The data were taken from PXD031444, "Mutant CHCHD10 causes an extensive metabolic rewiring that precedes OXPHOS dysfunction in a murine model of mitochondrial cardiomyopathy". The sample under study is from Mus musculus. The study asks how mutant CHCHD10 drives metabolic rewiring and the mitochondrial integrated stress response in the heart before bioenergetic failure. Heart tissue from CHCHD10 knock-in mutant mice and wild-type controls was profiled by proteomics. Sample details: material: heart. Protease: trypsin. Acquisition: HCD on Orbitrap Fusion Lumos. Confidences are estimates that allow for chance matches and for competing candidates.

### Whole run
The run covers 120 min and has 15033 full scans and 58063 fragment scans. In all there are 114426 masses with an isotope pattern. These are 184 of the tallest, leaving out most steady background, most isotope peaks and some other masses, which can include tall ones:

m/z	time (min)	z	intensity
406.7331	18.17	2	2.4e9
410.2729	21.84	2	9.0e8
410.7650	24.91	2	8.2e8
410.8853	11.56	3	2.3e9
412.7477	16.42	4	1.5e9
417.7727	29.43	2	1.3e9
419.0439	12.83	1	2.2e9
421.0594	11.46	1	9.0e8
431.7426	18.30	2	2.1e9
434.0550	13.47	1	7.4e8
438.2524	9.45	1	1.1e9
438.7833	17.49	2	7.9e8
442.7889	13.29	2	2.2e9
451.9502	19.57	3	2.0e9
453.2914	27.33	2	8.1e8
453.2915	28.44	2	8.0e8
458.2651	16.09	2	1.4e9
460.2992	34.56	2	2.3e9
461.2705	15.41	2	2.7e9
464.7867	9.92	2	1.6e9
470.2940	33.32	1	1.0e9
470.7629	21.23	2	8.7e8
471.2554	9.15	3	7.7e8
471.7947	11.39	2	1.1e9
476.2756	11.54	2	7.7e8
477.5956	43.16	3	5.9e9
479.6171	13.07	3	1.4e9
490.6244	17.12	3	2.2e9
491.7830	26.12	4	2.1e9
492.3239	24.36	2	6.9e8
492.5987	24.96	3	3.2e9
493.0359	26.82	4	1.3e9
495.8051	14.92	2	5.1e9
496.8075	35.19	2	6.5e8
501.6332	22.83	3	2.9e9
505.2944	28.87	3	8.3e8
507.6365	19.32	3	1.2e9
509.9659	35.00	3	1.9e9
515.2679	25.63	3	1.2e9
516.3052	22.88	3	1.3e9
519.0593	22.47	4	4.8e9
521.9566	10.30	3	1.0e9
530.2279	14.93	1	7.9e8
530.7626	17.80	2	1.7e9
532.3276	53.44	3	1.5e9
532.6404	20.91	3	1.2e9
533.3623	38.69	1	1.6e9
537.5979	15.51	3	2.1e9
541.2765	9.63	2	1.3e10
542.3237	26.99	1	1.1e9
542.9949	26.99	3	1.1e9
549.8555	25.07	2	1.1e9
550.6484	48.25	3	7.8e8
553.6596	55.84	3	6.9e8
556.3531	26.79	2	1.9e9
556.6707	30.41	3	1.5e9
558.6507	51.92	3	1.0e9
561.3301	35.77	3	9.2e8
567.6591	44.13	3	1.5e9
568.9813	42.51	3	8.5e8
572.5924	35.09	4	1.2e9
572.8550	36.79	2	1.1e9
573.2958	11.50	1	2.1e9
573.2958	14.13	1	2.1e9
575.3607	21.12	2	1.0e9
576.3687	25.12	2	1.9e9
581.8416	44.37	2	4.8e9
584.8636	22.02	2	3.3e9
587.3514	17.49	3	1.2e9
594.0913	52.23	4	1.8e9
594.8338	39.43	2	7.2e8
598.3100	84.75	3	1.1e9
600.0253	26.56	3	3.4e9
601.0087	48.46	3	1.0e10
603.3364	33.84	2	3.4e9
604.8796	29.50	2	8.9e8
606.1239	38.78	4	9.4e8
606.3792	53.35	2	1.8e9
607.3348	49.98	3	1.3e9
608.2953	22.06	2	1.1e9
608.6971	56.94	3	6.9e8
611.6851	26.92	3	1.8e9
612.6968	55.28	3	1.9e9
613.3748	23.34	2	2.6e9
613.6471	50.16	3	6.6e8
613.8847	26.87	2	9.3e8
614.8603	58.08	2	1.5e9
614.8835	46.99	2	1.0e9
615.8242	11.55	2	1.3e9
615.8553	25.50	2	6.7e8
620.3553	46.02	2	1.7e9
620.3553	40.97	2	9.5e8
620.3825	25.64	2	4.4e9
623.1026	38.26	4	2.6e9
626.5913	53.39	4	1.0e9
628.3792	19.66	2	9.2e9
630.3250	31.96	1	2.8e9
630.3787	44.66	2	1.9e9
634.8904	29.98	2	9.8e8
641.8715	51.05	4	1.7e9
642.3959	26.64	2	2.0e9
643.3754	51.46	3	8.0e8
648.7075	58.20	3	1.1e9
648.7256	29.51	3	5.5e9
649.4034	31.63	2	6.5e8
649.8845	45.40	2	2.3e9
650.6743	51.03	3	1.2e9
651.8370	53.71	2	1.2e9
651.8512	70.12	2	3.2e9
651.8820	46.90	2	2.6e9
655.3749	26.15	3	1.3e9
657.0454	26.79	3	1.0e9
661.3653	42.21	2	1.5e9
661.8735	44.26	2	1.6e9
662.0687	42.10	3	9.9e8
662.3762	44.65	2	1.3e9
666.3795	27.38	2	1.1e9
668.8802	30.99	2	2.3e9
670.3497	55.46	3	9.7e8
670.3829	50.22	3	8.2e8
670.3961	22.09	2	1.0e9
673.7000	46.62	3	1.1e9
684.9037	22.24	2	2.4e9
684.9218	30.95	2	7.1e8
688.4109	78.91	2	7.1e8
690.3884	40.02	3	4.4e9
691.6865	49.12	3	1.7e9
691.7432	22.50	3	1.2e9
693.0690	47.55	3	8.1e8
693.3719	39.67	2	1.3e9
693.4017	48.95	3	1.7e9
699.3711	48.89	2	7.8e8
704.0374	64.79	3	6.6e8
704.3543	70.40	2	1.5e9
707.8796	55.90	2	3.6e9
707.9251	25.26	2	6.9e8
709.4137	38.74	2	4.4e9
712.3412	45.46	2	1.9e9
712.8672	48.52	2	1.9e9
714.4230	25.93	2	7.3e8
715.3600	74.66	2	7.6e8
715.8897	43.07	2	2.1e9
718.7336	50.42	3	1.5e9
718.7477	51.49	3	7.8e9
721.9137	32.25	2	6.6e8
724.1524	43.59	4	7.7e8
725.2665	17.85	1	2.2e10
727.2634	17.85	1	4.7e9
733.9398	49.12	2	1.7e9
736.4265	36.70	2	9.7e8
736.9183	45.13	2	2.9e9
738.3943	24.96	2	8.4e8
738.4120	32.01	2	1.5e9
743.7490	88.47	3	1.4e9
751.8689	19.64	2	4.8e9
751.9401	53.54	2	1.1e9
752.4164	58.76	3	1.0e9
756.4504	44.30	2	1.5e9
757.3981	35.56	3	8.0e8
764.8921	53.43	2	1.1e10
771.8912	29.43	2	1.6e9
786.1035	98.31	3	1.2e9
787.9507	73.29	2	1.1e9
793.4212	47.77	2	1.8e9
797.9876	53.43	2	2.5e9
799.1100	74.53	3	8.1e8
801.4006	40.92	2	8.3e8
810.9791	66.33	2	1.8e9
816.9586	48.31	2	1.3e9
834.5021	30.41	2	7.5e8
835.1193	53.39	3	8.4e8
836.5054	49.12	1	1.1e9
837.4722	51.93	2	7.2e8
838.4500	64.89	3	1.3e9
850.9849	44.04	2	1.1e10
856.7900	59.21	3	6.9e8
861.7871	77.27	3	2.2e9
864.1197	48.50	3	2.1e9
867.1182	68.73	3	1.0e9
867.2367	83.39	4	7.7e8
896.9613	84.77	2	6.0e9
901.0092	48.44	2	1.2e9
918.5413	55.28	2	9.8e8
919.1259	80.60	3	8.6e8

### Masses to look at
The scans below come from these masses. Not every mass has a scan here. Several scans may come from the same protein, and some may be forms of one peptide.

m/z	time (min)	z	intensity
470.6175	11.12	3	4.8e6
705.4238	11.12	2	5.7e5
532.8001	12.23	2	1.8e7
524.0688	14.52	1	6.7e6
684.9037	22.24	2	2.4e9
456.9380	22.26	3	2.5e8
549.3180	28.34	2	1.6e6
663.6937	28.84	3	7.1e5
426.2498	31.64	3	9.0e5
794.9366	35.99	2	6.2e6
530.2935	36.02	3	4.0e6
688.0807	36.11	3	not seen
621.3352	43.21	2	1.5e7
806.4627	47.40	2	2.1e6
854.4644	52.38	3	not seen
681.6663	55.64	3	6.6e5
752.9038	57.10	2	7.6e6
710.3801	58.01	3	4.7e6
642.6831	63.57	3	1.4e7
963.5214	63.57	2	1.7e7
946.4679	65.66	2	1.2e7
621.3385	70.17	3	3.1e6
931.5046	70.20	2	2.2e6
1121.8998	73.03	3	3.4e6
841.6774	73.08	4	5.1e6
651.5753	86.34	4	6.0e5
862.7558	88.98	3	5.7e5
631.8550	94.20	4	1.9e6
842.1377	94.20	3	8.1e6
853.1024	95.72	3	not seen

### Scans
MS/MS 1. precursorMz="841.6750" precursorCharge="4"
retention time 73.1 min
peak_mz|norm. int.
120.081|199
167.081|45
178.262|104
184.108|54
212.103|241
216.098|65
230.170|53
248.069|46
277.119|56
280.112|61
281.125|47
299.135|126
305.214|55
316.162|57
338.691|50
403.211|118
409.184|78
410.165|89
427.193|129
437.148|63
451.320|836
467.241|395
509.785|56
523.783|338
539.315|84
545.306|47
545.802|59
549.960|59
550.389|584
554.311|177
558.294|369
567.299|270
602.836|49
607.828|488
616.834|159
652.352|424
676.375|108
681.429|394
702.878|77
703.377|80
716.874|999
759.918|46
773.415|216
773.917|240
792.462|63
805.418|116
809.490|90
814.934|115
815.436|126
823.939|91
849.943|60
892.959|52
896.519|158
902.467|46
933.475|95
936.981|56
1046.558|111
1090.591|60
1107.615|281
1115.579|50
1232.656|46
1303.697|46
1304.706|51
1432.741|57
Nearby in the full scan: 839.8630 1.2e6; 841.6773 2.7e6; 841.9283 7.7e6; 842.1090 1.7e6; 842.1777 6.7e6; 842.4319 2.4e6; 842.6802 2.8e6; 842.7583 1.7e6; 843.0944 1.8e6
Top hit: [+304.2071]-AYHEQLSVAEITSSC[+57.0215]FEPNSQMVK[+304.2071] - 0.99
Marked peaks: F immonium at 120.081 | internal PN-CO at 184.108 | internal PN at 212.103 | internal SQ at 216.098 | internal SC[+57.0215] at 248.069 | internal FE at 277.119 | internal PNS-H2O at 281.125 | internal PNS at 299.135 | whole tag at 305.214 | b3²⁺ at 338.691 | b4²⁺ at 403.211 | internal PNSQ at 427.193 | internal C[+57.0215]FE at 437.148 | y1 at 451.320 | b5²⁺ at 467.241 | b6²⁺ at 523.783 | b2 at 539.315 | y7-H2O²⁺ at 545.306 | y7-NH3²⁺ at 545.802 | y2 at 550.389 | y7²⁺ at 554.311 | b7-H2O²⁺ at 558.294 | b7²⁺ at 567.299 | b8-H2O²⁺ at 607.828 | b8²⁺ at 616.834 | b9²⁺ at 652.352 | b3 at 676.375 | y3 at 681.429 | b10²⁺ at 716.874 | b11²⁺ at 773.415 | b11²⁺ 13C at 773.917 | y4-NH3 at 792.462 | b4 at 805.418 | y4 at 809.490 | b12-H2O²⁺ at 814.934 | b12-H2O²⁺ 13C at 815.436 | b12²⁺ at 823.939 | y5 at 896.519 | b5 at 933.475 | b6 at 1046.558 | y7-NH3 at 1090.591 | y7 at 1107.615 | b7-H2O at 1115.579 | b8 at 1232.656 | b9 at 1303.697 | b9 13C at 1304.706 | b10 at 1432.741

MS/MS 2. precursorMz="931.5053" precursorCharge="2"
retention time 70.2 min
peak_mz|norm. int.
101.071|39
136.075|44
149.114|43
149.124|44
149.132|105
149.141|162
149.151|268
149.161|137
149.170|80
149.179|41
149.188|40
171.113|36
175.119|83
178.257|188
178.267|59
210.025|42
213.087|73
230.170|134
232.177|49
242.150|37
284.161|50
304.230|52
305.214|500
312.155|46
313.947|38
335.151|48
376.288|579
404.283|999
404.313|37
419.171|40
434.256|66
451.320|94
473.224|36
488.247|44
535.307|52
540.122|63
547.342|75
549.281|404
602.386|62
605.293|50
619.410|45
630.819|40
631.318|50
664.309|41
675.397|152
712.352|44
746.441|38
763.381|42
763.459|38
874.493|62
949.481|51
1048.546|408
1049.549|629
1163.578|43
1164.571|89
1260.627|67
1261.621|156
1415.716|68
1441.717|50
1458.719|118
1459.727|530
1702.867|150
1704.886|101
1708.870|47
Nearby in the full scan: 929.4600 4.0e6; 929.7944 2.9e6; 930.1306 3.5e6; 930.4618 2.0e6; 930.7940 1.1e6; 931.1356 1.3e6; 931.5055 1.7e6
Top hit: [+304.2071]-VPTPN[+0.9840]VSVVDLTC[+57.0215]R - 0.99
Marked peaks: y1 at 175.119 | whole tag at 305.214 | internal PN[+0.9840]V at 312.155 | y2 at 335.151 | a1 at 376.288 | b1 at 404.283 | y3-NH3 at 419.171 | y4 at 549.281 | b3 at 602.386 | y11²⁺ at 630.819 | y11²⁺ 13C at 631.318 | y5 at 664.309 | y6 at 763.381 | y8 at 949.481 | y9 at 1048.546 | y10 at 1163.578 | y11 at 1260.627 | y13-NH3 at 1441.717 | y13 at 1458.719

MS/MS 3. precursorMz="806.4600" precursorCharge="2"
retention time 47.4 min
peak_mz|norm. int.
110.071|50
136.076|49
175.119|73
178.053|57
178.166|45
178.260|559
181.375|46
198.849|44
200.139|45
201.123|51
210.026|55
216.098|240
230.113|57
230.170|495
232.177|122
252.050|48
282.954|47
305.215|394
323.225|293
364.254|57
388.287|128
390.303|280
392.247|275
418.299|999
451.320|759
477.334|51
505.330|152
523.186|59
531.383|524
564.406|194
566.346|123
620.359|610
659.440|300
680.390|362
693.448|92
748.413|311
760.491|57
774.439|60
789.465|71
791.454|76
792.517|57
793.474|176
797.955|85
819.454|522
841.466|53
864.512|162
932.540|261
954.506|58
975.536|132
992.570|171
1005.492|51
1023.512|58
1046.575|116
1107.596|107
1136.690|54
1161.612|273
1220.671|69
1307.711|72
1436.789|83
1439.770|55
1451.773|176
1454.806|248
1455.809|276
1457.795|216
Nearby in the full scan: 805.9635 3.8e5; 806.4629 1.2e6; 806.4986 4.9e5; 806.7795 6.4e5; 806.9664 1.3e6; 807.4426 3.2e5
Top hit: [+304.2071]-SLDQAINDK[+304.2071] - 0.90
Marked peaks: whole tag at 305.215 | a1 at 364.254 | b1 at 392.247 | y1 at 451.320 | a2 at 477.334 | b2 at 505.330 | y2 at 566.346 | b3 at 620.359 | y3 at 680.390 | b4 at 748.413 | a5 at 791.454 | y4 at 793.474 | precursor-NH3²⁺ at 797.955 | b5 at 819.454 | y5 at 864.512 | b6 at 932.540 | y6-NH3 at 975.536 | y6 at 992.570 | b7 at 1046.575 | y7 at 1107.596 | b8 at 1161.612 | y8 at 1220.671

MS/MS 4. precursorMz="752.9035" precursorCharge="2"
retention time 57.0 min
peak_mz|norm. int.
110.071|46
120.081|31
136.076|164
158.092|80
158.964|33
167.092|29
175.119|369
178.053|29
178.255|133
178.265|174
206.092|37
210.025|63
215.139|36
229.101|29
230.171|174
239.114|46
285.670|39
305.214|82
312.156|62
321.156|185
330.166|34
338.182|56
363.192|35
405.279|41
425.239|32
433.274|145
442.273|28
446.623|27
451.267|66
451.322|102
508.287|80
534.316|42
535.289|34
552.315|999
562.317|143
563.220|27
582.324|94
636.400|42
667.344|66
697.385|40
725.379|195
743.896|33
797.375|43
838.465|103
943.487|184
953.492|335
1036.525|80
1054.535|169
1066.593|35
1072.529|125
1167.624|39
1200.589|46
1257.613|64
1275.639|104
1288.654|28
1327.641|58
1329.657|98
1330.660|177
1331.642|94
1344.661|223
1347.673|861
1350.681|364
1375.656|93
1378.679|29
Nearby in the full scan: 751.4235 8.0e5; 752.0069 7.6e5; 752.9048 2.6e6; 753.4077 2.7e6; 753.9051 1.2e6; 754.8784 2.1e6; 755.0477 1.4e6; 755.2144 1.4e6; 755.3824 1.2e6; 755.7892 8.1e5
Top hit: [+304.2071]-QEYLDTLYR - 0.99
Marked peaks: Y immonium at 136.076 | y1-NH3 at 158.092 | y1 at 175.119 | internal TL at 215.139 | whole tag at 305.214 | internal LDT-H2O at 312.156 | y2-NH3 at 321.156 | internal LDT at 330.166 | y2 at 338.182 | a1 at 405.279 | b1 at 433.274 | y3 at 451.267 | a2 at 534.316 | y4-NH3 at 535.289 | y4 at 552.315 | b2 at 562.317 | y5 at 667.344 | a3 at 697.385 | b3 at 725.379 | precursor-H2O²⁺ at 743.896 | b4 at 838.465 | y7 at 943.487 | b5 at 953.492 | b6-H2O at 1036.525 | b6 at 1054.535 | y8 at 1072.529 | b7 at 1167.624

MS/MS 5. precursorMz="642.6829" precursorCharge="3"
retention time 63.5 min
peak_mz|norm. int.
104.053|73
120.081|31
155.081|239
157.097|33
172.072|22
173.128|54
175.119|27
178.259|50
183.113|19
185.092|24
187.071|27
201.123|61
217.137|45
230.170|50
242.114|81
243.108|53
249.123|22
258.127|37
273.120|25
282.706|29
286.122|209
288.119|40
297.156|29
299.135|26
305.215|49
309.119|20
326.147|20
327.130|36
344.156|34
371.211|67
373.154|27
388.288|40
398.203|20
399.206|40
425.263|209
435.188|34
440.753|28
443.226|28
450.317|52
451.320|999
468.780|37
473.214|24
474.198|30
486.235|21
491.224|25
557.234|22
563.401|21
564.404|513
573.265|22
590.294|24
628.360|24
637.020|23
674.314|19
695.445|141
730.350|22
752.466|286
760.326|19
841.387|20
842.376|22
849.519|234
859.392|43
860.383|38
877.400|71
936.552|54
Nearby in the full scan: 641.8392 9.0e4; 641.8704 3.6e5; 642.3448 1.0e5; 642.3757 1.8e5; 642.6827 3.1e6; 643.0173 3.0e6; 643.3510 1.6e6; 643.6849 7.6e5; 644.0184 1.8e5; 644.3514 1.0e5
Top hit: VTNGAFTGEISPGMIK[+304.2071] - 0.99
Marked peaks: M immonium at 104.053 | F immonium at 120.081 | internal PG at 155.081 | internal SP-CO at 157.097 | internal NG at 172.072 | a2 at 173.128 | b2-H2O at 183.113 | internal SP at 185.092 | internal GE at 187.071 | b2 at 201.123 | internal SPG at 242.114 | internal NGA at 243.108 | internal FT at 249.123 | internal TNG at 273.120 | y2²⁺ at 282.706 | internal PGM at 286.122 | internal TGE at 288.119 | b3-H2O at 297.156 | whole tag at 305.215 | internal TNGA at 344.156 | internal SPGM at 373.154 | internal PGMI at 399.206 | y5²⁺ at 425.263 | internal FTGE at 435.188 | b5 at 443.226 | y1 at 451.320 | y6²⁺ at 468.780 | y2 at 564.404 | b6-NH3 at 573.265 | b6 at 590.294 | b7-NH3 at 674.314 | y3 at 695.445 | b8-H2O at 730.350 | y4 at 752.466 | y5 at 849.519 | b9-H2O at 859.392 | b9-NH3 at 860.383 | b9 at 877.400 | y6 at 936.552

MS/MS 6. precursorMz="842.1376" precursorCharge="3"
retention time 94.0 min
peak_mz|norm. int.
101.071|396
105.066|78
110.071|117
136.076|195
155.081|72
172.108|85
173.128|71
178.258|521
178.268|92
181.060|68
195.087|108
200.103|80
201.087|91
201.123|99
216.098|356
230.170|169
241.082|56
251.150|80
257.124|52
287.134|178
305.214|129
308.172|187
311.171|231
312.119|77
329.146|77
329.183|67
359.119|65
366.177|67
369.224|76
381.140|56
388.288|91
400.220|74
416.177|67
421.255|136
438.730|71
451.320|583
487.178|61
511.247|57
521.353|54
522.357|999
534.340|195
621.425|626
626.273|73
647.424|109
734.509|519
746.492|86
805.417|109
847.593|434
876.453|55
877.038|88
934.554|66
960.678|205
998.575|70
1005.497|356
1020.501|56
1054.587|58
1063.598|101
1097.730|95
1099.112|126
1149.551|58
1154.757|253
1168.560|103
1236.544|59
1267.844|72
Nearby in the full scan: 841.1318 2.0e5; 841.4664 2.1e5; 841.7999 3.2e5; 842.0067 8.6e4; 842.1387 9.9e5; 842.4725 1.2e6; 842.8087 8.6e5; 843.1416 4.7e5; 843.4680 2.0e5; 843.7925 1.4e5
Top hit: ISQAEEDDQQLLGHLLLVAK[+304.2071] - 0.99
Marked peaks: Q immonium at 101.071 | H immonium at 110.071 | internal QA-CO at 172.108 | a2 at 173.128 | internal GH at 195.087 | internal QA at 200.103 | internal AE at 201.087 | b2 at 201.123 | internal SQ at 216.098 | internal HL at 251.150 | internal QQ at 257.124 | internal SQA at 287.134 | whole tag at 305.214 | internal LGH at 308.172 | b3-H2O at 311.171 | internal QAE at 329.146 | b3 at 329.183 | internal DDQ at 359.119 | b4 at 400.220 | internal SQAE at 416.177 | internal LLGH at 421.255 | y1 at 451.320 | internal DDQQ at 487.178 | b5-H2O at 511.247 | y2 at 522.357 | y3 at 621.425 | y4 at 734.509 | y5 at 847.593 | y6 at 960.678 | y15²⁺ at 998.575 | y16-NH3²⁺ at 1054.587 | y7 at 1097.730 | y8 at 1154.757 | y9 at 1267.844

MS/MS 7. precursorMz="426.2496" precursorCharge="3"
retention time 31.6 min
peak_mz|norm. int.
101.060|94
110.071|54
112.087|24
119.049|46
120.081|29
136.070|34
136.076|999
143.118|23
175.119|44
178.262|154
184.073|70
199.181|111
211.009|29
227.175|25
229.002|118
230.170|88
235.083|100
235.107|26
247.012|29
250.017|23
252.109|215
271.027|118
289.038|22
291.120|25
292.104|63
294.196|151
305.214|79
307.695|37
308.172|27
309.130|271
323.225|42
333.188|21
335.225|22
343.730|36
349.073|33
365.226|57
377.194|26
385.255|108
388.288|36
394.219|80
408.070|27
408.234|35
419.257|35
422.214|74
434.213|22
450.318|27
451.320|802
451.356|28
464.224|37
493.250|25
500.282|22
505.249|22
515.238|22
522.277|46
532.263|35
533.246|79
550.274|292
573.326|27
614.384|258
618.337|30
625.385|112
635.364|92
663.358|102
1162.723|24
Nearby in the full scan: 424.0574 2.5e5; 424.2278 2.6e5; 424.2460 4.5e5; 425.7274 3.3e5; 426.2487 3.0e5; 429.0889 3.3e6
Top hit: NHGIAGLYK[+304.2071] - 0.99
Marked peaks: H immonium at 110.071 | Y immonium at 136.076 | b2-NH3 at 235.083 | b2 at 252.109 | b3-H2O at 291.120 | b3-NH3 at 292.104 | whole tag at 305.214 | y2²⁺ at 307.695 | internal HGI at 308.172 | b3 at 309.130 | a4 at 394.219 | b4 at 422.214 | y1 at 451.320 | b5 at 493.250 | a6 at 522.277 | b6-H2O at 532.263 | b6-NH3 at 533.246 | b6 at 550.274 | y2 at 614.384 | a7 at 635.364 | b7 at 663.358

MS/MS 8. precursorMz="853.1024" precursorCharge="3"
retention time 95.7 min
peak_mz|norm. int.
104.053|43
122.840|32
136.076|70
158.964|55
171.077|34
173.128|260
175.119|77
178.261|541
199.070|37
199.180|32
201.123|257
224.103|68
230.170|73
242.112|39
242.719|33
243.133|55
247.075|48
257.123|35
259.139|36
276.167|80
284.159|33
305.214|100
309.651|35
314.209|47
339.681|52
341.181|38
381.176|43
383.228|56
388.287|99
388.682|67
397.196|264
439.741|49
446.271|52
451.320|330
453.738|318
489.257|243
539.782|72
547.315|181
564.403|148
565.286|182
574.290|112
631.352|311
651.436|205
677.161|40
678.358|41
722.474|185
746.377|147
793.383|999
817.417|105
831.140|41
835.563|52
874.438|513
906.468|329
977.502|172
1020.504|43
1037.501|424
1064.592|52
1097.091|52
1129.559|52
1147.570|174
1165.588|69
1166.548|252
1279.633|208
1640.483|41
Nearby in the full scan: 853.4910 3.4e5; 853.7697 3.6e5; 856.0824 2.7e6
Top hit: [+304.2071]-NQMDIATSLLEYGADANAVTR - 0.99
Marked peaks: M immonium at 104.053 | Y immonium at 136.076 | internal SL-CO at 173.128 | y1 at 175.119 | internal SL at 201.123 | internal LE at 243.133 | internal MD at 247.075 | internal ANA at 257.123 | y2-NH3 at 259.139 | y2 at 276.167 | whole tag at 305.214 | internal SLL at 314.209 | y4 at 446.271 | b2 at 547.315 | y6 at 631.352 | b3 at 678.358 | y7 at 746.377 | b4 at 793.383 | y8 at 817.417 | y9 at 874.438 | b5 at 906.468 | b6 at 977.502 | y10 at 1037.501 | b8-H2O at 1147.570 | b8 at 1165.588 | y11 at 1166.548 | y12 at 1279.633

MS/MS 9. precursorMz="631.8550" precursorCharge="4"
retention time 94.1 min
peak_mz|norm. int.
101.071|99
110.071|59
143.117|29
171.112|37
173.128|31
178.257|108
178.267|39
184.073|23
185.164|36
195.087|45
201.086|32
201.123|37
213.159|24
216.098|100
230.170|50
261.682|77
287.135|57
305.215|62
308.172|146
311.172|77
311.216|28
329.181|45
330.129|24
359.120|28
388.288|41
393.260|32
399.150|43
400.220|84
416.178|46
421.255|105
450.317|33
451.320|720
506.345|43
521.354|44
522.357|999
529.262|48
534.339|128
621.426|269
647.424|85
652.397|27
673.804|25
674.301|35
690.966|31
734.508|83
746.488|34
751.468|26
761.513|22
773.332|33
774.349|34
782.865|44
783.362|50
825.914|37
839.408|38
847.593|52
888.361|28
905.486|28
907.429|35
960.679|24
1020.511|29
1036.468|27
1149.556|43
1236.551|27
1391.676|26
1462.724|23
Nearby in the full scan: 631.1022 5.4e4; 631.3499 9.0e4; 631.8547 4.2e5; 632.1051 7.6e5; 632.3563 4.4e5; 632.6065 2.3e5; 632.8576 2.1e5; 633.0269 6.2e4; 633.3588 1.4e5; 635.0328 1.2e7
Same neutral mass as scan 6, at another charge and at about the same time. Shared peaks include scan 6's b3, b4, y1, y2, y3, y4, y5 and y6.
Top hit: ISQAEEDDQQLLGHLLLVAK[+304.2071] - 0.99
Marked peaks: Q immonium at 101.071 | H immonium at 110.071 | internal LG-CO at 143.117 | internal LG at 171.112 | a2 at 173.128 | internal LV-CO at 185.164 | internal GH at 195.087 | internal AE at 201.086 | b2 at 201.123 | internal LV at 213.159 | internal SQ at 216.098 | y2²⁺ at 261.682 | internal SQA at 287.135 | whole tag at 305.215 | internal LGH at 308.172 | b3-H2O at 311.172 | y3²⁺ at 311.216 | b3 at 329.181 | internal AEE at 330.129 | internal DDQ at 359.120 | b4 at 400.220 | internal SQAE at 416.178 | internal LLGH at 421.255 | y1 at 451.320 | y2 at 522.357 | b5 at 529.262 | y3 at 621.426 | y10²⁺ at 690.966 | y4 at 734.508 | y11-NH3²⁺ at 746.488 | b7 at 773.332 | b14-NH3²⁺ at 774.349 | b14²⁺ at 782.865 | b14²⁺ 13C at 783.362 | b15²⁺ at 839.408 | y5 at 847.593 | b8 at 888.361 | y6 at 960.679

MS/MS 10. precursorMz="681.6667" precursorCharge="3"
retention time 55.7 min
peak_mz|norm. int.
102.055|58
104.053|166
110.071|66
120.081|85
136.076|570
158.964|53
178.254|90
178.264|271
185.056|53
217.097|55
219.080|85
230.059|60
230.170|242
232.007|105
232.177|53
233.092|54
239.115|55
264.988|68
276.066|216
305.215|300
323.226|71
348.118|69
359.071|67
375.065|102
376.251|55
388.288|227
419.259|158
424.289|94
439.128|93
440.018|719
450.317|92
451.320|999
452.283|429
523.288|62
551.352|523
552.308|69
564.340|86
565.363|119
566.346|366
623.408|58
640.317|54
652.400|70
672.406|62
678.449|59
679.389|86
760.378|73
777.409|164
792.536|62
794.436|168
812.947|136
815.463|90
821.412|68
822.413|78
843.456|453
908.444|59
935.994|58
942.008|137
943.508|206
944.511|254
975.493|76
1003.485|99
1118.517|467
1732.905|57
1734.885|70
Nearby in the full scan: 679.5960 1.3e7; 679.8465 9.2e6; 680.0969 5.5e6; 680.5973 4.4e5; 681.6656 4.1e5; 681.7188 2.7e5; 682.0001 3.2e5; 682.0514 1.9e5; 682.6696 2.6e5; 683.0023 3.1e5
Top hit: [+304.2071]-FVEYC[+57.0215]DMNNDK[+304.2071] - 0.99
Marked peaks: E immonium at 102.055 | M immonium at 104.053 | F immonium at 120.081 | Y immonium at 136.076 | internal C[+57.0215]D at 276.066 | whole tag at 305.215 | a1 at 424.289 | internal YC[+57.0215]D at 439.128 | y1 at 451.320 | b1 at 452.283 | b2 at 551.352 | y2 at 566.346 | a3 at 652.400 | y4-NH3 at 777.409 | y4 at 794.436 | a4 at 815.463 | b4 at 843.456 | y5-NH3 at 908.444 | a5 at 975.493 | b5 at 1003.485 | b6 at 1118.517

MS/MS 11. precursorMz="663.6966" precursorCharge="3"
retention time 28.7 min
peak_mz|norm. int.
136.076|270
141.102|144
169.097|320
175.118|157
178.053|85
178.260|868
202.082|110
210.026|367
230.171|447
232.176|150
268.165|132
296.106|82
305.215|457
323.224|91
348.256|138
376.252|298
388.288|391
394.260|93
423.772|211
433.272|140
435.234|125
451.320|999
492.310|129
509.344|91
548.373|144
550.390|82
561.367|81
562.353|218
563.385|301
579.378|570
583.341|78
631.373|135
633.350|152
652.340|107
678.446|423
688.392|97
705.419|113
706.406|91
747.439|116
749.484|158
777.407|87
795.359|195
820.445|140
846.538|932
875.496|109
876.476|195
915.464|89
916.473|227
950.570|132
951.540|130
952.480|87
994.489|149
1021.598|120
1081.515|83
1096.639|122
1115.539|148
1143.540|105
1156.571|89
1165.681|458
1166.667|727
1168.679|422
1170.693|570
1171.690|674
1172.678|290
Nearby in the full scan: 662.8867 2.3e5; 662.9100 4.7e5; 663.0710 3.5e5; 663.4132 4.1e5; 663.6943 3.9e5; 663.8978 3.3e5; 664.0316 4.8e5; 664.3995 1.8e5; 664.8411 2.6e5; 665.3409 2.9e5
Top hit: NSAK[+304.2071]DC[+57.0215]YPAVQK[+304.2071] - 0.99
Marked peaks: Y immonium at 136.076 | b2 at 202.082 | internal PAV at 268.165 | whole tag at 305.215 | y5²⁺ at 423.772 | y1 at 451.320 | y2-H2O at 561.367 | y2-NH3 at 562.353 | y2 at 579.378 | y3 at 678.446 | b4-NH3 at 688.392 | b4 at 705.419 | internal SAK[+304.2071]D at 706.406 | y4 at 749.484 | b5 at 820.445 | y5 at 846.538 | a7 at 1115.539 | b7 at 1143.540

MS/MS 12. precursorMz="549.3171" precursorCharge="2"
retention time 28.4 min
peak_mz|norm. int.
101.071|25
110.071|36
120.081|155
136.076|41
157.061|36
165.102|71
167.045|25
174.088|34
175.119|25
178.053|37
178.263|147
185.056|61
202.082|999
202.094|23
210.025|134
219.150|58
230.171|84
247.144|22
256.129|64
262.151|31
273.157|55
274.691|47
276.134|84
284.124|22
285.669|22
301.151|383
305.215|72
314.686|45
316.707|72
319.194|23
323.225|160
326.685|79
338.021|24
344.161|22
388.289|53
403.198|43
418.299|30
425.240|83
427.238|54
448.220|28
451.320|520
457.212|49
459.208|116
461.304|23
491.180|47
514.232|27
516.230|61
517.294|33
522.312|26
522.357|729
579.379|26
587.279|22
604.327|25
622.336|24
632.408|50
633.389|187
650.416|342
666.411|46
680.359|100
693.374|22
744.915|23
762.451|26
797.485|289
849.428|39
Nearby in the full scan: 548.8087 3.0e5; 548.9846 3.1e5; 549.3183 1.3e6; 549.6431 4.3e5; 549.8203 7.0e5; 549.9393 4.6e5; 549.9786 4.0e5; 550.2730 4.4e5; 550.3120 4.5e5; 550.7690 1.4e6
Top hit: SNVFQAK[+304.2071] - 0.98
Marked peaks: Q immonium at 101.071 | F immonium at 120.081 | a2 at 174.088 | b2-NH3 at 185.056 | b2 at 202.082 | internal VF-CO at 219.150 | internal VF at 247.144 | a3 at 273.157 | internal FQ at 276.134 | b3-NH3 at 284.124 | b3 at 301.151 | whole tag at 305.215 | b4 at 448.220 | y1 at 451.320 | y2 at 522.357 | y3-H2O at 632.408 | y3-NH3 at 633.389 | y3 at 650.416 | y4 at 797.485

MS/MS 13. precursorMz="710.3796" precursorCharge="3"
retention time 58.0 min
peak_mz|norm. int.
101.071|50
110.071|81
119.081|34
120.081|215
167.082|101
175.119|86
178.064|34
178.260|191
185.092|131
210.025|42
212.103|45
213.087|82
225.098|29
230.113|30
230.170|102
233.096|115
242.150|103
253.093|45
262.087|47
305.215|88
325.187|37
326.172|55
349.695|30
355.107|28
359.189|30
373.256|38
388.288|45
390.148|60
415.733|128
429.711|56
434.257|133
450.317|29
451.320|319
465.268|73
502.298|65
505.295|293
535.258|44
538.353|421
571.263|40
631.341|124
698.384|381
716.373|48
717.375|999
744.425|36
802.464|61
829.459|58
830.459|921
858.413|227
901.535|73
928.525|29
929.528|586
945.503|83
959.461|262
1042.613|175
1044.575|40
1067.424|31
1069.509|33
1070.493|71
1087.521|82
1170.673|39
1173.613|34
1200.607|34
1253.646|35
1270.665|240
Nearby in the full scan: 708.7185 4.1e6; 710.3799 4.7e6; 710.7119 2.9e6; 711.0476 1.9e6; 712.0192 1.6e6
Top hit: [+304.2071]-EAPDLVLQTC[+57.0215]C[+57.0215]SK[+304.2071] - 0.99
Marked peaks: Q immonium at 101.071 | internal PD-CO at 185.092 | internal QT-H2O at 212.103 | internal PD at 213.087 | internal QT at 230.113 | internal LQ at 242.150 | internal TC[+57.0215] at 262.087 | whole tag at 305.215 | internal PDL at 326.172 | y3²⁺ at 349.695 | y4²⁺ at 429.711 | b1 at 434.257 | y1 at 451.320 | b2 at 505.295 | y6-H2O²⁺ at 535.258 | y2 at 538.353 | y3 at 698.384 | b4 at 717.375 | a5 at 802.464 | b5 at 830.459 | y4 at 858.413 | a6 at 901.535 | b6 at 929.528 | y5 at 959.461 | b7 at 1042.613 | y6-H2O at 1069.509 | y6-NH3 at 1070.493 | y6 at 1087.521 | b8 at 1170.673 | y7 at 1200.607

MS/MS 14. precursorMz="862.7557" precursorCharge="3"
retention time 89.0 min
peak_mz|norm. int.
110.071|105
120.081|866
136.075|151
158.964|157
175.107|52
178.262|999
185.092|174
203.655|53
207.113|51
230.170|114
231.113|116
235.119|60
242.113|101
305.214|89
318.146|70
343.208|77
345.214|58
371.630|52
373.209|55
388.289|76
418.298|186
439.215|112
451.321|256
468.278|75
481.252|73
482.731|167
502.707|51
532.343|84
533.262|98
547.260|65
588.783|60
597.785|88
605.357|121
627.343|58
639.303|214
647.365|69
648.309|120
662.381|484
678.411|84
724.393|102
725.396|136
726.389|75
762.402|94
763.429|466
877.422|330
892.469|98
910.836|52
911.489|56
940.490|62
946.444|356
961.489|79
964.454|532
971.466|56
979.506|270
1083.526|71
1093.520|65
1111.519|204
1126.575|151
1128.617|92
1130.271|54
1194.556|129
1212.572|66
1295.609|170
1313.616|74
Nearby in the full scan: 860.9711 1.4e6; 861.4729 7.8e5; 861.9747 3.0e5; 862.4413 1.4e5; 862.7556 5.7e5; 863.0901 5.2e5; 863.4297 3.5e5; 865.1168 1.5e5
Top hit: [+304.2071]-INDDDSFTTFFSETGN[-17.0265]GK[+304.2071] - 0.75
Marked peaks: F immonium at 120.081 | whole tag at 305.214 | y5-H2O²⁺ at 373.209 | b1 at 418.298 | y1 at 451.321 | y7-H2O²⁺ at 481.252 | b2 at 532.343 | y3 at 605.357 | b3 at 647.365 | y4 at 662.381 | b4 at 762.402 | y5 at 763.429 | b5 at 877.422 | y6 at 892.469 | b6-H2O at 946.444 | y7-H2O at 961.489 | b6 at 964.454 | y7 at 979.506 | a7 at 1083.526 | b7-H2O at 1093.520 | b7 at 1111.519 | y8 at 1126.575 | b8-H2O at 1194.556 | b8 at 1212.572 | b9-H2O at 1295.609 | b9 at 1313.616

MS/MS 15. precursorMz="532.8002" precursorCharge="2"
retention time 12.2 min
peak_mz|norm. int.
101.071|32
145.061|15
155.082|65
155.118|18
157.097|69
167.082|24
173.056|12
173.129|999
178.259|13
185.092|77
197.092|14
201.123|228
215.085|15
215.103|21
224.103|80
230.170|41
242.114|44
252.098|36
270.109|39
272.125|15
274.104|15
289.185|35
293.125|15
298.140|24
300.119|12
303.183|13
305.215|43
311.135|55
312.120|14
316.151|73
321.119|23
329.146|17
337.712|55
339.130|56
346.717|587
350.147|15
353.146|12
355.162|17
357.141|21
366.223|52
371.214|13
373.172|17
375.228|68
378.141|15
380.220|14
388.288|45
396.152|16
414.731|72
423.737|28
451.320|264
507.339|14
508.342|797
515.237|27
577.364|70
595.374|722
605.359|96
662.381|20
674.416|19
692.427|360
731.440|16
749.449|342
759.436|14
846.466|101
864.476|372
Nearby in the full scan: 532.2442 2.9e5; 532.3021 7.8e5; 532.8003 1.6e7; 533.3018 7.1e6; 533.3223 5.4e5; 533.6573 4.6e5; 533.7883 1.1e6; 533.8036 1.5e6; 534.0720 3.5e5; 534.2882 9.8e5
Top hit: TVDGPSGK[+304.2071] - 0.99
Marked peaks: internal SG at 145.061 | internal GP at 155.082 | internal PS-CO at 157.097 | internal PS-H2O at 167.082 | internal DG at 173.056 | a2 at 173.129 | internal PS at 185.092 | b2 at 201.123 | internal VD at 215.103 | internal GPS-H2O at 224.103 | internal GPS at 242.114 | internal DGP at 270.109 | internal VDG at 272.125 | b3-H2O at 298.140 | whole tag at 305.215 | b3 at 316.151 | y4-H2O²⁺ at 337.712 | y4²⁺ at 346.717 | b4-H2O at 355.162 | internal DGPS at 357.141 | y5-H2O²⁺ at 366.223 | b4 at 373.172 | y5²⁺ at 375.228 | y6-H2O²⁺ at 423.737 | y1 at 451.320 | y2 at 508.342 | y3-H2O at 577.364 | y3 at 595.374 | y4-H2O at 674.416 | y4 at 692.427 | y5-H2O at 731.440 | y5 at 749.449 | y6-H2O at 846.466 | y6 at 864.476

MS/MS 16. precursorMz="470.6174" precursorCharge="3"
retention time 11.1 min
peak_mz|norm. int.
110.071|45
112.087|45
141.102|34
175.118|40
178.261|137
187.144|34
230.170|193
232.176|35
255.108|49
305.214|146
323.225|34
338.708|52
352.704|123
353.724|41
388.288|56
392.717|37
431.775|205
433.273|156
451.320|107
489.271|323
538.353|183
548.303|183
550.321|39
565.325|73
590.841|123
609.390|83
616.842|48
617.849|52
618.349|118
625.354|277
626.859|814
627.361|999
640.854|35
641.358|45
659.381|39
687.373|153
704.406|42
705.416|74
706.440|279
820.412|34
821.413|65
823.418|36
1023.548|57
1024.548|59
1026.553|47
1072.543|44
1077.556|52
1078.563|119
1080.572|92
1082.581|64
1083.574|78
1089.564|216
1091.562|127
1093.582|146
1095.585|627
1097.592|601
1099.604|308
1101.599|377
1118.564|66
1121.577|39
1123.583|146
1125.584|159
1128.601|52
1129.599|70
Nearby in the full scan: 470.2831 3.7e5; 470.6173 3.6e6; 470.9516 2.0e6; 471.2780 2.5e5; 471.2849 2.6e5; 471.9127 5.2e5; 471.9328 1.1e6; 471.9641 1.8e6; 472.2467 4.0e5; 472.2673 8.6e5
Top hit: [+304.2071]-QDRPASK[+304.2071] - 0.99
Marked peaks: R-NH3 immonium at 112.087 | whole tag at 305.214 | b3²⁺ at 352.704 | y4²⁺ at 353.724 | b4-NH3²⁺ at 392.717 | y5²⁺ at 431.775 | b1 at 433.273 | y1 at 451.320 | y2 at 538.353 | b2 at 548.303 | y3 at 609.390 | b3-NH3 at 687.373 | b3 at 704.406 | y4 at 706.440

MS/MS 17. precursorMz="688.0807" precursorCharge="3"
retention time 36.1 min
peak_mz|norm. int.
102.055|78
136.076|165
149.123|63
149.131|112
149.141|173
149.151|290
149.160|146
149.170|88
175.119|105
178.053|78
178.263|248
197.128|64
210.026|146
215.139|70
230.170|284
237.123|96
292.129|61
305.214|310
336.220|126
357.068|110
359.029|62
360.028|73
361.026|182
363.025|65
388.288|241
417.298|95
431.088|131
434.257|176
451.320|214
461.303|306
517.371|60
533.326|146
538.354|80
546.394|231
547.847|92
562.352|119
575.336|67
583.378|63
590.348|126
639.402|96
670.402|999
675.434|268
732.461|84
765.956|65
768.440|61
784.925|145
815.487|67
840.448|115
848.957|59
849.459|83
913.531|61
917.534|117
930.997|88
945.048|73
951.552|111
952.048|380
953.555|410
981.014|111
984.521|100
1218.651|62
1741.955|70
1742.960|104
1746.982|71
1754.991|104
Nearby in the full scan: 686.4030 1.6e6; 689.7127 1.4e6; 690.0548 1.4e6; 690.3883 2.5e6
Top hit: [+304.2071]-EVLK[+304.2071]SEETSK[+304.2071] - 0.90
Marked peaks: E immonium at 102.055 | whole tag at 305.214 | b1 at 434.257 | y1 at 451.320 | b2 at 533.326 | y2 at 538.354 | b5²⁺ at 583.378 | y3 at 639.402 | y4 at 768.440 | y6 at 984.521

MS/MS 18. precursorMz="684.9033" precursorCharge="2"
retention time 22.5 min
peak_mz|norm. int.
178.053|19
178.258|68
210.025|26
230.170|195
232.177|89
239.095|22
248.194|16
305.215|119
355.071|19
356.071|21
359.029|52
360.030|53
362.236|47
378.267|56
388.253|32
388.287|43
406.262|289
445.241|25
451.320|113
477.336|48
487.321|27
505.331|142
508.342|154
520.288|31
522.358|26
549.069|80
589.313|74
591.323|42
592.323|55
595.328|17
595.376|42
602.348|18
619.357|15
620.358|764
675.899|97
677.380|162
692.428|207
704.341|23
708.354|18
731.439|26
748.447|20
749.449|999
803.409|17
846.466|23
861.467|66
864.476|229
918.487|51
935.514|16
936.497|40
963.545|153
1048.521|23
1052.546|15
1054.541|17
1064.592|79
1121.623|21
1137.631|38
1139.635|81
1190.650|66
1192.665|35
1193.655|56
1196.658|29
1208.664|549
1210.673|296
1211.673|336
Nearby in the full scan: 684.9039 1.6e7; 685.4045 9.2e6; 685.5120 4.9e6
Against scan 15, this peptide measures about 304.21 Da heavier. Recurring here: scan 15's y1, y2, y3, y4, y5 and y6. Moved by the same mass: scan 15's b2 to 505.331, b3 to 620.358, b4 to 677.380.
Top hit: [+304.2071]-TVDGPSGK[+304.2071] - 0.99
Marked peaks: whole tag at 305.215 | a1 at 378.267 | b1 at 406.262 | y1 at 451.320 | a2 at 477.336 | b2-H2O at 487.321 | b2 at 505.331 | y2 at 508.342 | y3 at 595.376 | b3-H2O at 602.348 | b3 at 620.358 | precursor-H2O²⁺ at 675.899 | b4 at 677.380 | y4 at 692.428 | y5-H2O at 731.439 | y5 at 749.449 | y6-H2O at 846.466 | b6 at 861.467 | y6 at 864.476 | b7 at 918.487 | y7 at 963.545

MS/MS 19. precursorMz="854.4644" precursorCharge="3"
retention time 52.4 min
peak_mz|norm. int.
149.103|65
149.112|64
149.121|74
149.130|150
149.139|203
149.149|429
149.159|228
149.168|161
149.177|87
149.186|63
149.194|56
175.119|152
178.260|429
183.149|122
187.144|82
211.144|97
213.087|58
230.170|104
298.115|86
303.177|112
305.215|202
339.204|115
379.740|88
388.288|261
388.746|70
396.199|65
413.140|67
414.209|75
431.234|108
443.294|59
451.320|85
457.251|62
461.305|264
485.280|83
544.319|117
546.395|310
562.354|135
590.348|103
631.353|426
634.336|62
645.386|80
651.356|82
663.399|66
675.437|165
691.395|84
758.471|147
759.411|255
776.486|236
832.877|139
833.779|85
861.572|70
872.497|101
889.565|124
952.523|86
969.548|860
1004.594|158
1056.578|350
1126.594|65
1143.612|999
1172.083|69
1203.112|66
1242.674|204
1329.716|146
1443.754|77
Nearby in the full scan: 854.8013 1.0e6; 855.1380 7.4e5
Top hit: LK[+304.2071]ETIDNNSVSSPLQSLQQR - 0.99
Marked peaks: y1 at 175.119 | internal PL-CO at 183.149 | internal PL at 211.144 | y2 at 303.177 | whole tag at 305.215 | internal PLQ at 339.204 | b4-H2O²⁺ at 379.740 | b4²⁺ at 388.746 | y3-NH3 at 414.209 | y3 at 431.234 | y8²⁺ at 485.280 | y4 at 544.319 | b2 at 546.395 | internal K[+304.2071]E at 562.354 | y5 at 631.353 | internal K[+304.2071]ET-H2O at 645.386 | b9-H2O²⁺ at 651.356 | internal K[+304.2071]ET at 663.399 | b3 at 675.437 | b4-H2O at 758.471 | y6 at 759.411 | b4 at 776.486 | a5 at 861.572 | y7 at 872.497 | b5 at 889.565 | y8-NH3 at 952.523 | y8 at 969.548 | b6 at 1004.594 | y9 at 1056.578 | y10-NH3 at 1126.594 | y10 at 1143.612 | y11 at 1242.674 | y12 at 1329.716 | y13 at 1443.754

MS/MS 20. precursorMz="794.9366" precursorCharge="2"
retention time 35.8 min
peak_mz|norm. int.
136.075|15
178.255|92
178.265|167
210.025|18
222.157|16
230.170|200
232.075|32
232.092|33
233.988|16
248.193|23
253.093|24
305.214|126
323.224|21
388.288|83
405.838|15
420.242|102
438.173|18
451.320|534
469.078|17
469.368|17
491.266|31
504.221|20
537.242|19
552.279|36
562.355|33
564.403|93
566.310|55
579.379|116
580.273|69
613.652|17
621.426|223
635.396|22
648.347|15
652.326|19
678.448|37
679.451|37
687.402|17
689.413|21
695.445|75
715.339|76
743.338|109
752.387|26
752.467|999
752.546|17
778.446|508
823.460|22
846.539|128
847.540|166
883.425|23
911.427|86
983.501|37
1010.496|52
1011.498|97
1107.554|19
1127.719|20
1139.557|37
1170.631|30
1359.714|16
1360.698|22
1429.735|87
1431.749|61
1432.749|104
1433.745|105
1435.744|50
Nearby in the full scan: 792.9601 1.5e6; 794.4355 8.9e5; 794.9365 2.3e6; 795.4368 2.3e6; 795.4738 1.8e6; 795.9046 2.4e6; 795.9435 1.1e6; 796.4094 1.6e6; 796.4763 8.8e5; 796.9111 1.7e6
Against scan 11, this peptide measures about 400.21 Da lighter. Shared peaks include scan 11's y1, y2, y3 and y5. Moved by the same mass: scan 11's b5 to 420.242 (b1 here), b7 to 743.338 (b3 here).
Top hit: [+304.2071]-DC[+57.0215]YPAVQK[+304.2071] - 0.99
Marked peaks: Y immonium at 136.075 | whole tag at 305.214 | b1 at 420.242 | y1 at 451.320 | a2 at 552.279 | y2-NH3 at 562.355 | y2 at 579.379 | b2 at 580.273 | y3 at 678.448 | a3 at 715.339 | b3 at 743.338 | y5 at 846.539 | b5 at 911.427 | b6 at 1010.496

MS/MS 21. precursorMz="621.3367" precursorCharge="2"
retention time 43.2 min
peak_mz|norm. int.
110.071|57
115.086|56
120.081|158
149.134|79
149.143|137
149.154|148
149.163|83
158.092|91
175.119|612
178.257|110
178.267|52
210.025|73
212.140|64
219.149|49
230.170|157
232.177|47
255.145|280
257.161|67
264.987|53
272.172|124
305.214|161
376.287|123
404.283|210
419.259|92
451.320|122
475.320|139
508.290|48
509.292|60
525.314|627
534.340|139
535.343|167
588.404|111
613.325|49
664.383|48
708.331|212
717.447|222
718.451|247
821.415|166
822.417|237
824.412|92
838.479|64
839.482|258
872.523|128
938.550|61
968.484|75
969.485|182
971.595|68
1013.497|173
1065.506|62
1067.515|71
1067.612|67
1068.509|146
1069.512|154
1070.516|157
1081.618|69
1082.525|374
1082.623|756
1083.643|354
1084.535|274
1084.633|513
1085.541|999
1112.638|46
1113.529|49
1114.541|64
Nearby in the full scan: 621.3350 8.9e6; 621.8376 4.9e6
Top hit: [+304.2071]-NC[+57.0215]ELFVR - 0.90
Marked peaks: F immonium at 120.081 | y1-NH3 at 158.092 | y1 at 175.119 | y2-NH3 at 257.161 | whole tag at 305.214 | b1 at 419.259 | y4 at 534.340 | b3 at 708.331 | b4 at 821.415 | b5 at 968.484
Further peaks fit a co-eluting peptide: [+304.2071]-VAIEPGVPR (2+), giving y2 at 272.172 | b2 at 475.320 | y5 at 525.314 | b3 at 588.404 | b4 at 717.447 | y8 at 838.479

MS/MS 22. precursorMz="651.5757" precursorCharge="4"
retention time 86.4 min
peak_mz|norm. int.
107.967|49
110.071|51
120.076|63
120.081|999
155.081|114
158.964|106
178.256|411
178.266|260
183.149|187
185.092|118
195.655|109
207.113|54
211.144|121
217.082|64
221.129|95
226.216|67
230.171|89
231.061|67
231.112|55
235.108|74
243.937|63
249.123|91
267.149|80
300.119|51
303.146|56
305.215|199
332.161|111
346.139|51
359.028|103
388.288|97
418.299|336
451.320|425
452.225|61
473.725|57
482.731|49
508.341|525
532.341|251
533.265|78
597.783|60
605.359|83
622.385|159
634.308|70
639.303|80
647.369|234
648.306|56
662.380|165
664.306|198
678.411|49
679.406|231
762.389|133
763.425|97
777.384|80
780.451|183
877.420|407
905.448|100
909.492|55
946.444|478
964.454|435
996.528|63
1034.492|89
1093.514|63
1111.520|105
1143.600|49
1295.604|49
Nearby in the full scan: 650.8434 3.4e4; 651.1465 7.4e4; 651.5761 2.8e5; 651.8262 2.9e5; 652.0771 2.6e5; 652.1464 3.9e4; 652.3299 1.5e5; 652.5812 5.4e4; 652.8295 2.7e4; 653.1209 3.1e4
Top hit: [+304.2071]-INDDDSFTTFFSETGNGK[+304.2071] - 0.99
Marked peaks: F immonium at 120.081 | internal SF-CO at 207.113 | internal SE at 217.082 | internal FT-CO at 221.129 | internal DD at 231.061 | internal FT-H2O at 231.112 | internal SF at 235.108 | internal FT at 249.123 | whole tag at 305.215 | b1 at 418.299 | y1 at 451.320 | y2 at 508.341 | b2 at 532.341 | y3-NH3 at 605.359 | y3 at 622.385 | b3 at 647.369 | y4-NH3 at 662.380 | y4 at 679.406 | b4 at 762.389 | y5-NH3 at 763.425 | y5 at 780.451 | b5 at 877.420 | y6 at 909.492 | b6-H2O at 946.444 | b6 at 964.454 | y7 at 996.528 | b7 at 1111.520 | y8 at 1143.600 | b9-H2O at 1295.604

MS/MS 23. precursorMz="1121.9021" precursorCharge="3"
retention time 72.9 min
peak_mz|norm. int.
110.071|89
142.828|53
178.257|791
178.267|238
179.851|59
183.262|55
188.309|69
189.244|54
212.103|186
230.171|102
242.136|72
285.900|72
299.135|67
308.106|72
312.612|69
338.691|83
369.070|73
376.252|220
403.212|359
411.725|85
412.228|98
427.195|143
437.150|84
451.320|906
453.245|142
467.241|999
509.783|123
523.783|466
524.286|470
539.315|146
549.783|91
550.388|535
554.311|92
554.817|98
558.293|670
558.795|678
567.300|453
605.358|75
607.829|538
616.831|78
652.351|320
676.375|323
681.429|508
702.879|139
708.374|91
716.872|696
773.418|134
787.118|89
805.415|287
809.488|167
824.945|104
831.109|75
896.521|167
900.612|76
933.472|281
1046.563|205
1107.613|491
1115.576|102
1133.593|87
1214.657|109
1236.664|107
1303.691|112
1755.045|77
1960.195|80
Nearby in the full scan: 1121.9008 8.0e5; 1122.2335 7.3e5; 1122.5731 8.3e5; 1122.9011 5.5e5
The same neutral mass as scan 1, in a different charge state and at about the same time. The peaks in common include scan 1's b11²⁺, y1, y2, y3, y4, y5, y7 and y7²⁺.
Top hit: [+304.2071]-AYHEQLSVAEITSSC[+57.0215]FEPNSQMVK[+304.2071] - 0.99
Marked peaks: H immonium at 110.071 | internal PN at 212.103 | internal PNS at 299.135 | internal C[+57.0215]F at 308.106 | b3²⁺ at 338.691 | b1 at 376.252 | b4²⁺ at 403.212 | internal PNSQ at 427.195 | internal C[+57.0215]FE at 437.150 | y1 at 451.320 | b5²⁺ at 467.241 | b6²⁺ at 523.783 | b6²⁺ 13C at 524.286 | b2 at 539.315 | y2 at 550.388 | y7²⁺ at 554.311 | y7²⁺ 13C at 554.817 | b7-H2O²⁺ at 558.293 | b7-H2O²⁺ 13C at 558.795 | b7²⁺ at 567.300 | b8-H2O²⁺ at 607.829 | b8²⁺ at 616.831 | b9²⁺ at 652.351 | b3 at 676.375 | y3 at 681.429 | b10²⁺ at 716.872 | b11²⁺ at 773.418 | b4 at 805.415 | y4 at 809.488 | y5 at 896.521 | b5 at 933.472 | b6 at 1046.563 | y7 at 1107.613 | b7-H2O at 1115.576 | b7 at 1133.593 | b8-H2O at 1214.657 | y8 at 1236.664 | b9 at 1303.691

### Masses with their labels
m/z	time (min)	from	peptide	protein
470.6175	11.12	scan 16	[+304.2071]-QDRPASK[+304.2071]	Dcaf8
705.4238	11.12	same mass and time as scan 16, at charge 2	[+304.2071]-QDRPASK[+304.2071]	Dcaf8
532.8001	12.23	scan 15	TVDGPSGK[+304.2071]	Gapdh
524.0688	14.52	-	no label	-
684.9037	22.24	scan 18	[+304.2071]-TVDGPSGK[+304.2071]	Gapdh
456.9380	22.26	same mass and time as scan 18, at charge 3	[+304.2071]-TVDGPSGK[+304.2071]	Gapdh
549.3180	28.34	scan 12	SNVFQAK[+304.2071]	Dcaf8
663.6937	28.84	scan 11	NSAK[+304.2071]DC[+57.0215]YPAVQK[+304.2071]	Kpnb1
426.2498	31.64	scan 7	NHGIAGLYK[+304.2071]	Slc25a22
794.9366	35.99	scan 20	[+304.2071]-DC[+57.0215]YPAVQK[+304.2071]	Kpnb1
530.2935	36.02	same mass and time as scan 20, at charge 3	[+304.2071]-DC[+57.0215]YPAVQK[+304.2071]	Kpnb1
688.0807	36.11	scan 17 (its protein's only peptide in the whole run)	[+304.2071]-EVLK[+304.2071]SEETSK[+304.2071]	Ube2k (rests on one peptide)
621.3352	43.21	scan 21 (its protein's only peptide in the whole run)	[+304.2071]-NC[+57.0215]ELFVR	F10 (rests on one peptide)
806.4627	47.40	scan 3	[+304.2071]-SLDQAINDK[+304.2071]	Smc3
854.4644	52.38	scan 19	LK[+304.2071]ETIDNNSVSSPLQSLQQR	Eif3e
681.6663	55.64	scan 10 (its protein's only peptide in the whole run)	[+304.2071]-FVEYC[+57.0215]DMNNDK[+304.2071]	Smoc2 (rests on one peptide)
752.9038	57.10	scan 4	[+304.2071]-QEYLDTLYR	Eif3e
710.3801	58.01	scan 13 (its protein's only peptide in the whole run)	[+304.2071]-EAPDLVLQTC[+57.0215]C[+57.0215]SK[+304.2071]	Vwf (rests on one peptide)
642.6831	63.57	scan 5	VTNGAFTGEISPGMIK[+304.2071]	Tpi1
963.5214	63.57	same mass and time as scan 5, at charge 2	VTNGAFTGEISPGMIK[+304.2071]	Tpi1
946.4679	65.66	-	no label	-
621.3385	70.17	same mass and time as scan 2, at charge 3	[+304.2071]-VPTPN[+0.9840]VSVVDLTC[+57.0215]R	Gapdh (or a close relative)
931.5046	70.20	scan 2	[+304.2071]-VPTPN[+0.9840]VSVVDLTC[+57.0215]R	Gapdh (or a close relative)
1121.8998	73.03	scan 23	[+304.2071]-AYHEQLSVAEITSSC[+57.0215]FEPNSQMVK[+304.2071]	Tuba8
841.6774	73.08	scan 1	[+304.2071]-AYHEQLSVAEITSSC[+57.0215]FEPNSQMVK[+304.2071]	Tuba8
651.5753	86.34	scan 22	[+304.2071]-INDDDSFTTFFSETGNGK[+304.2071]	Tuba8
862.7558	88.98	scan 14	[+304.2071]-INDDDSFTTFFSETGN[-17.0265]GK[+304.2071] (uncertain)	Tuba8, if the peptide is right
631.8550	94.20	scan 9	ISQAEEDDQQLLGHLLLVAK[+304.2071]	Hint2
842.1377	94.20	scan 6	ISQAEEDDQQLLGHLLLVAK[+304.2071]	Hint2
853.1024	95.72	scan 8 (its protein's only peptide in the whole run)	[+304.2071]-NQMDIATSLLEYGADANAVTR	Ank3 (rests on one peptide)

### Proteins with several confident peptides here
- Scans 1, 22 and 23: 2 peptides of Tubulin alpha-8 chain (Tuba8, Q9JJZ2). These scans cover residues 43-60 and 281-304 of its 449 residues. Scan 14 may belong here too.
- Scans 2, 15 and 18: 2 peptides of Glyceraldehyde-3-phosphate dehydrogenase (Gapdh, P16858). These scans cover residues 185-192 and 233-246 of its 333 residues. 1 of the peptides could also come from a close relative.
- Scans 4 and 19: 2 peptides of Eukaryotic translation initiation factor 3 subunit E (Eif3e, P60229). These scans cover residues 125-133 and 192-211 of its 445 residues.
- Scans 11 and 20: 2 peptides of Importin subunit beta-1 (Kpnb1, P70168). These scans cover residues 538-549 of its 876 residues.
- Scans 12 and 16: 2 peptides of DDB1- and CUL4-associated factor 8 (Dcaf8, Q8N7N5). These scans cover residues 231-237 and 309-315 of its 591 residues.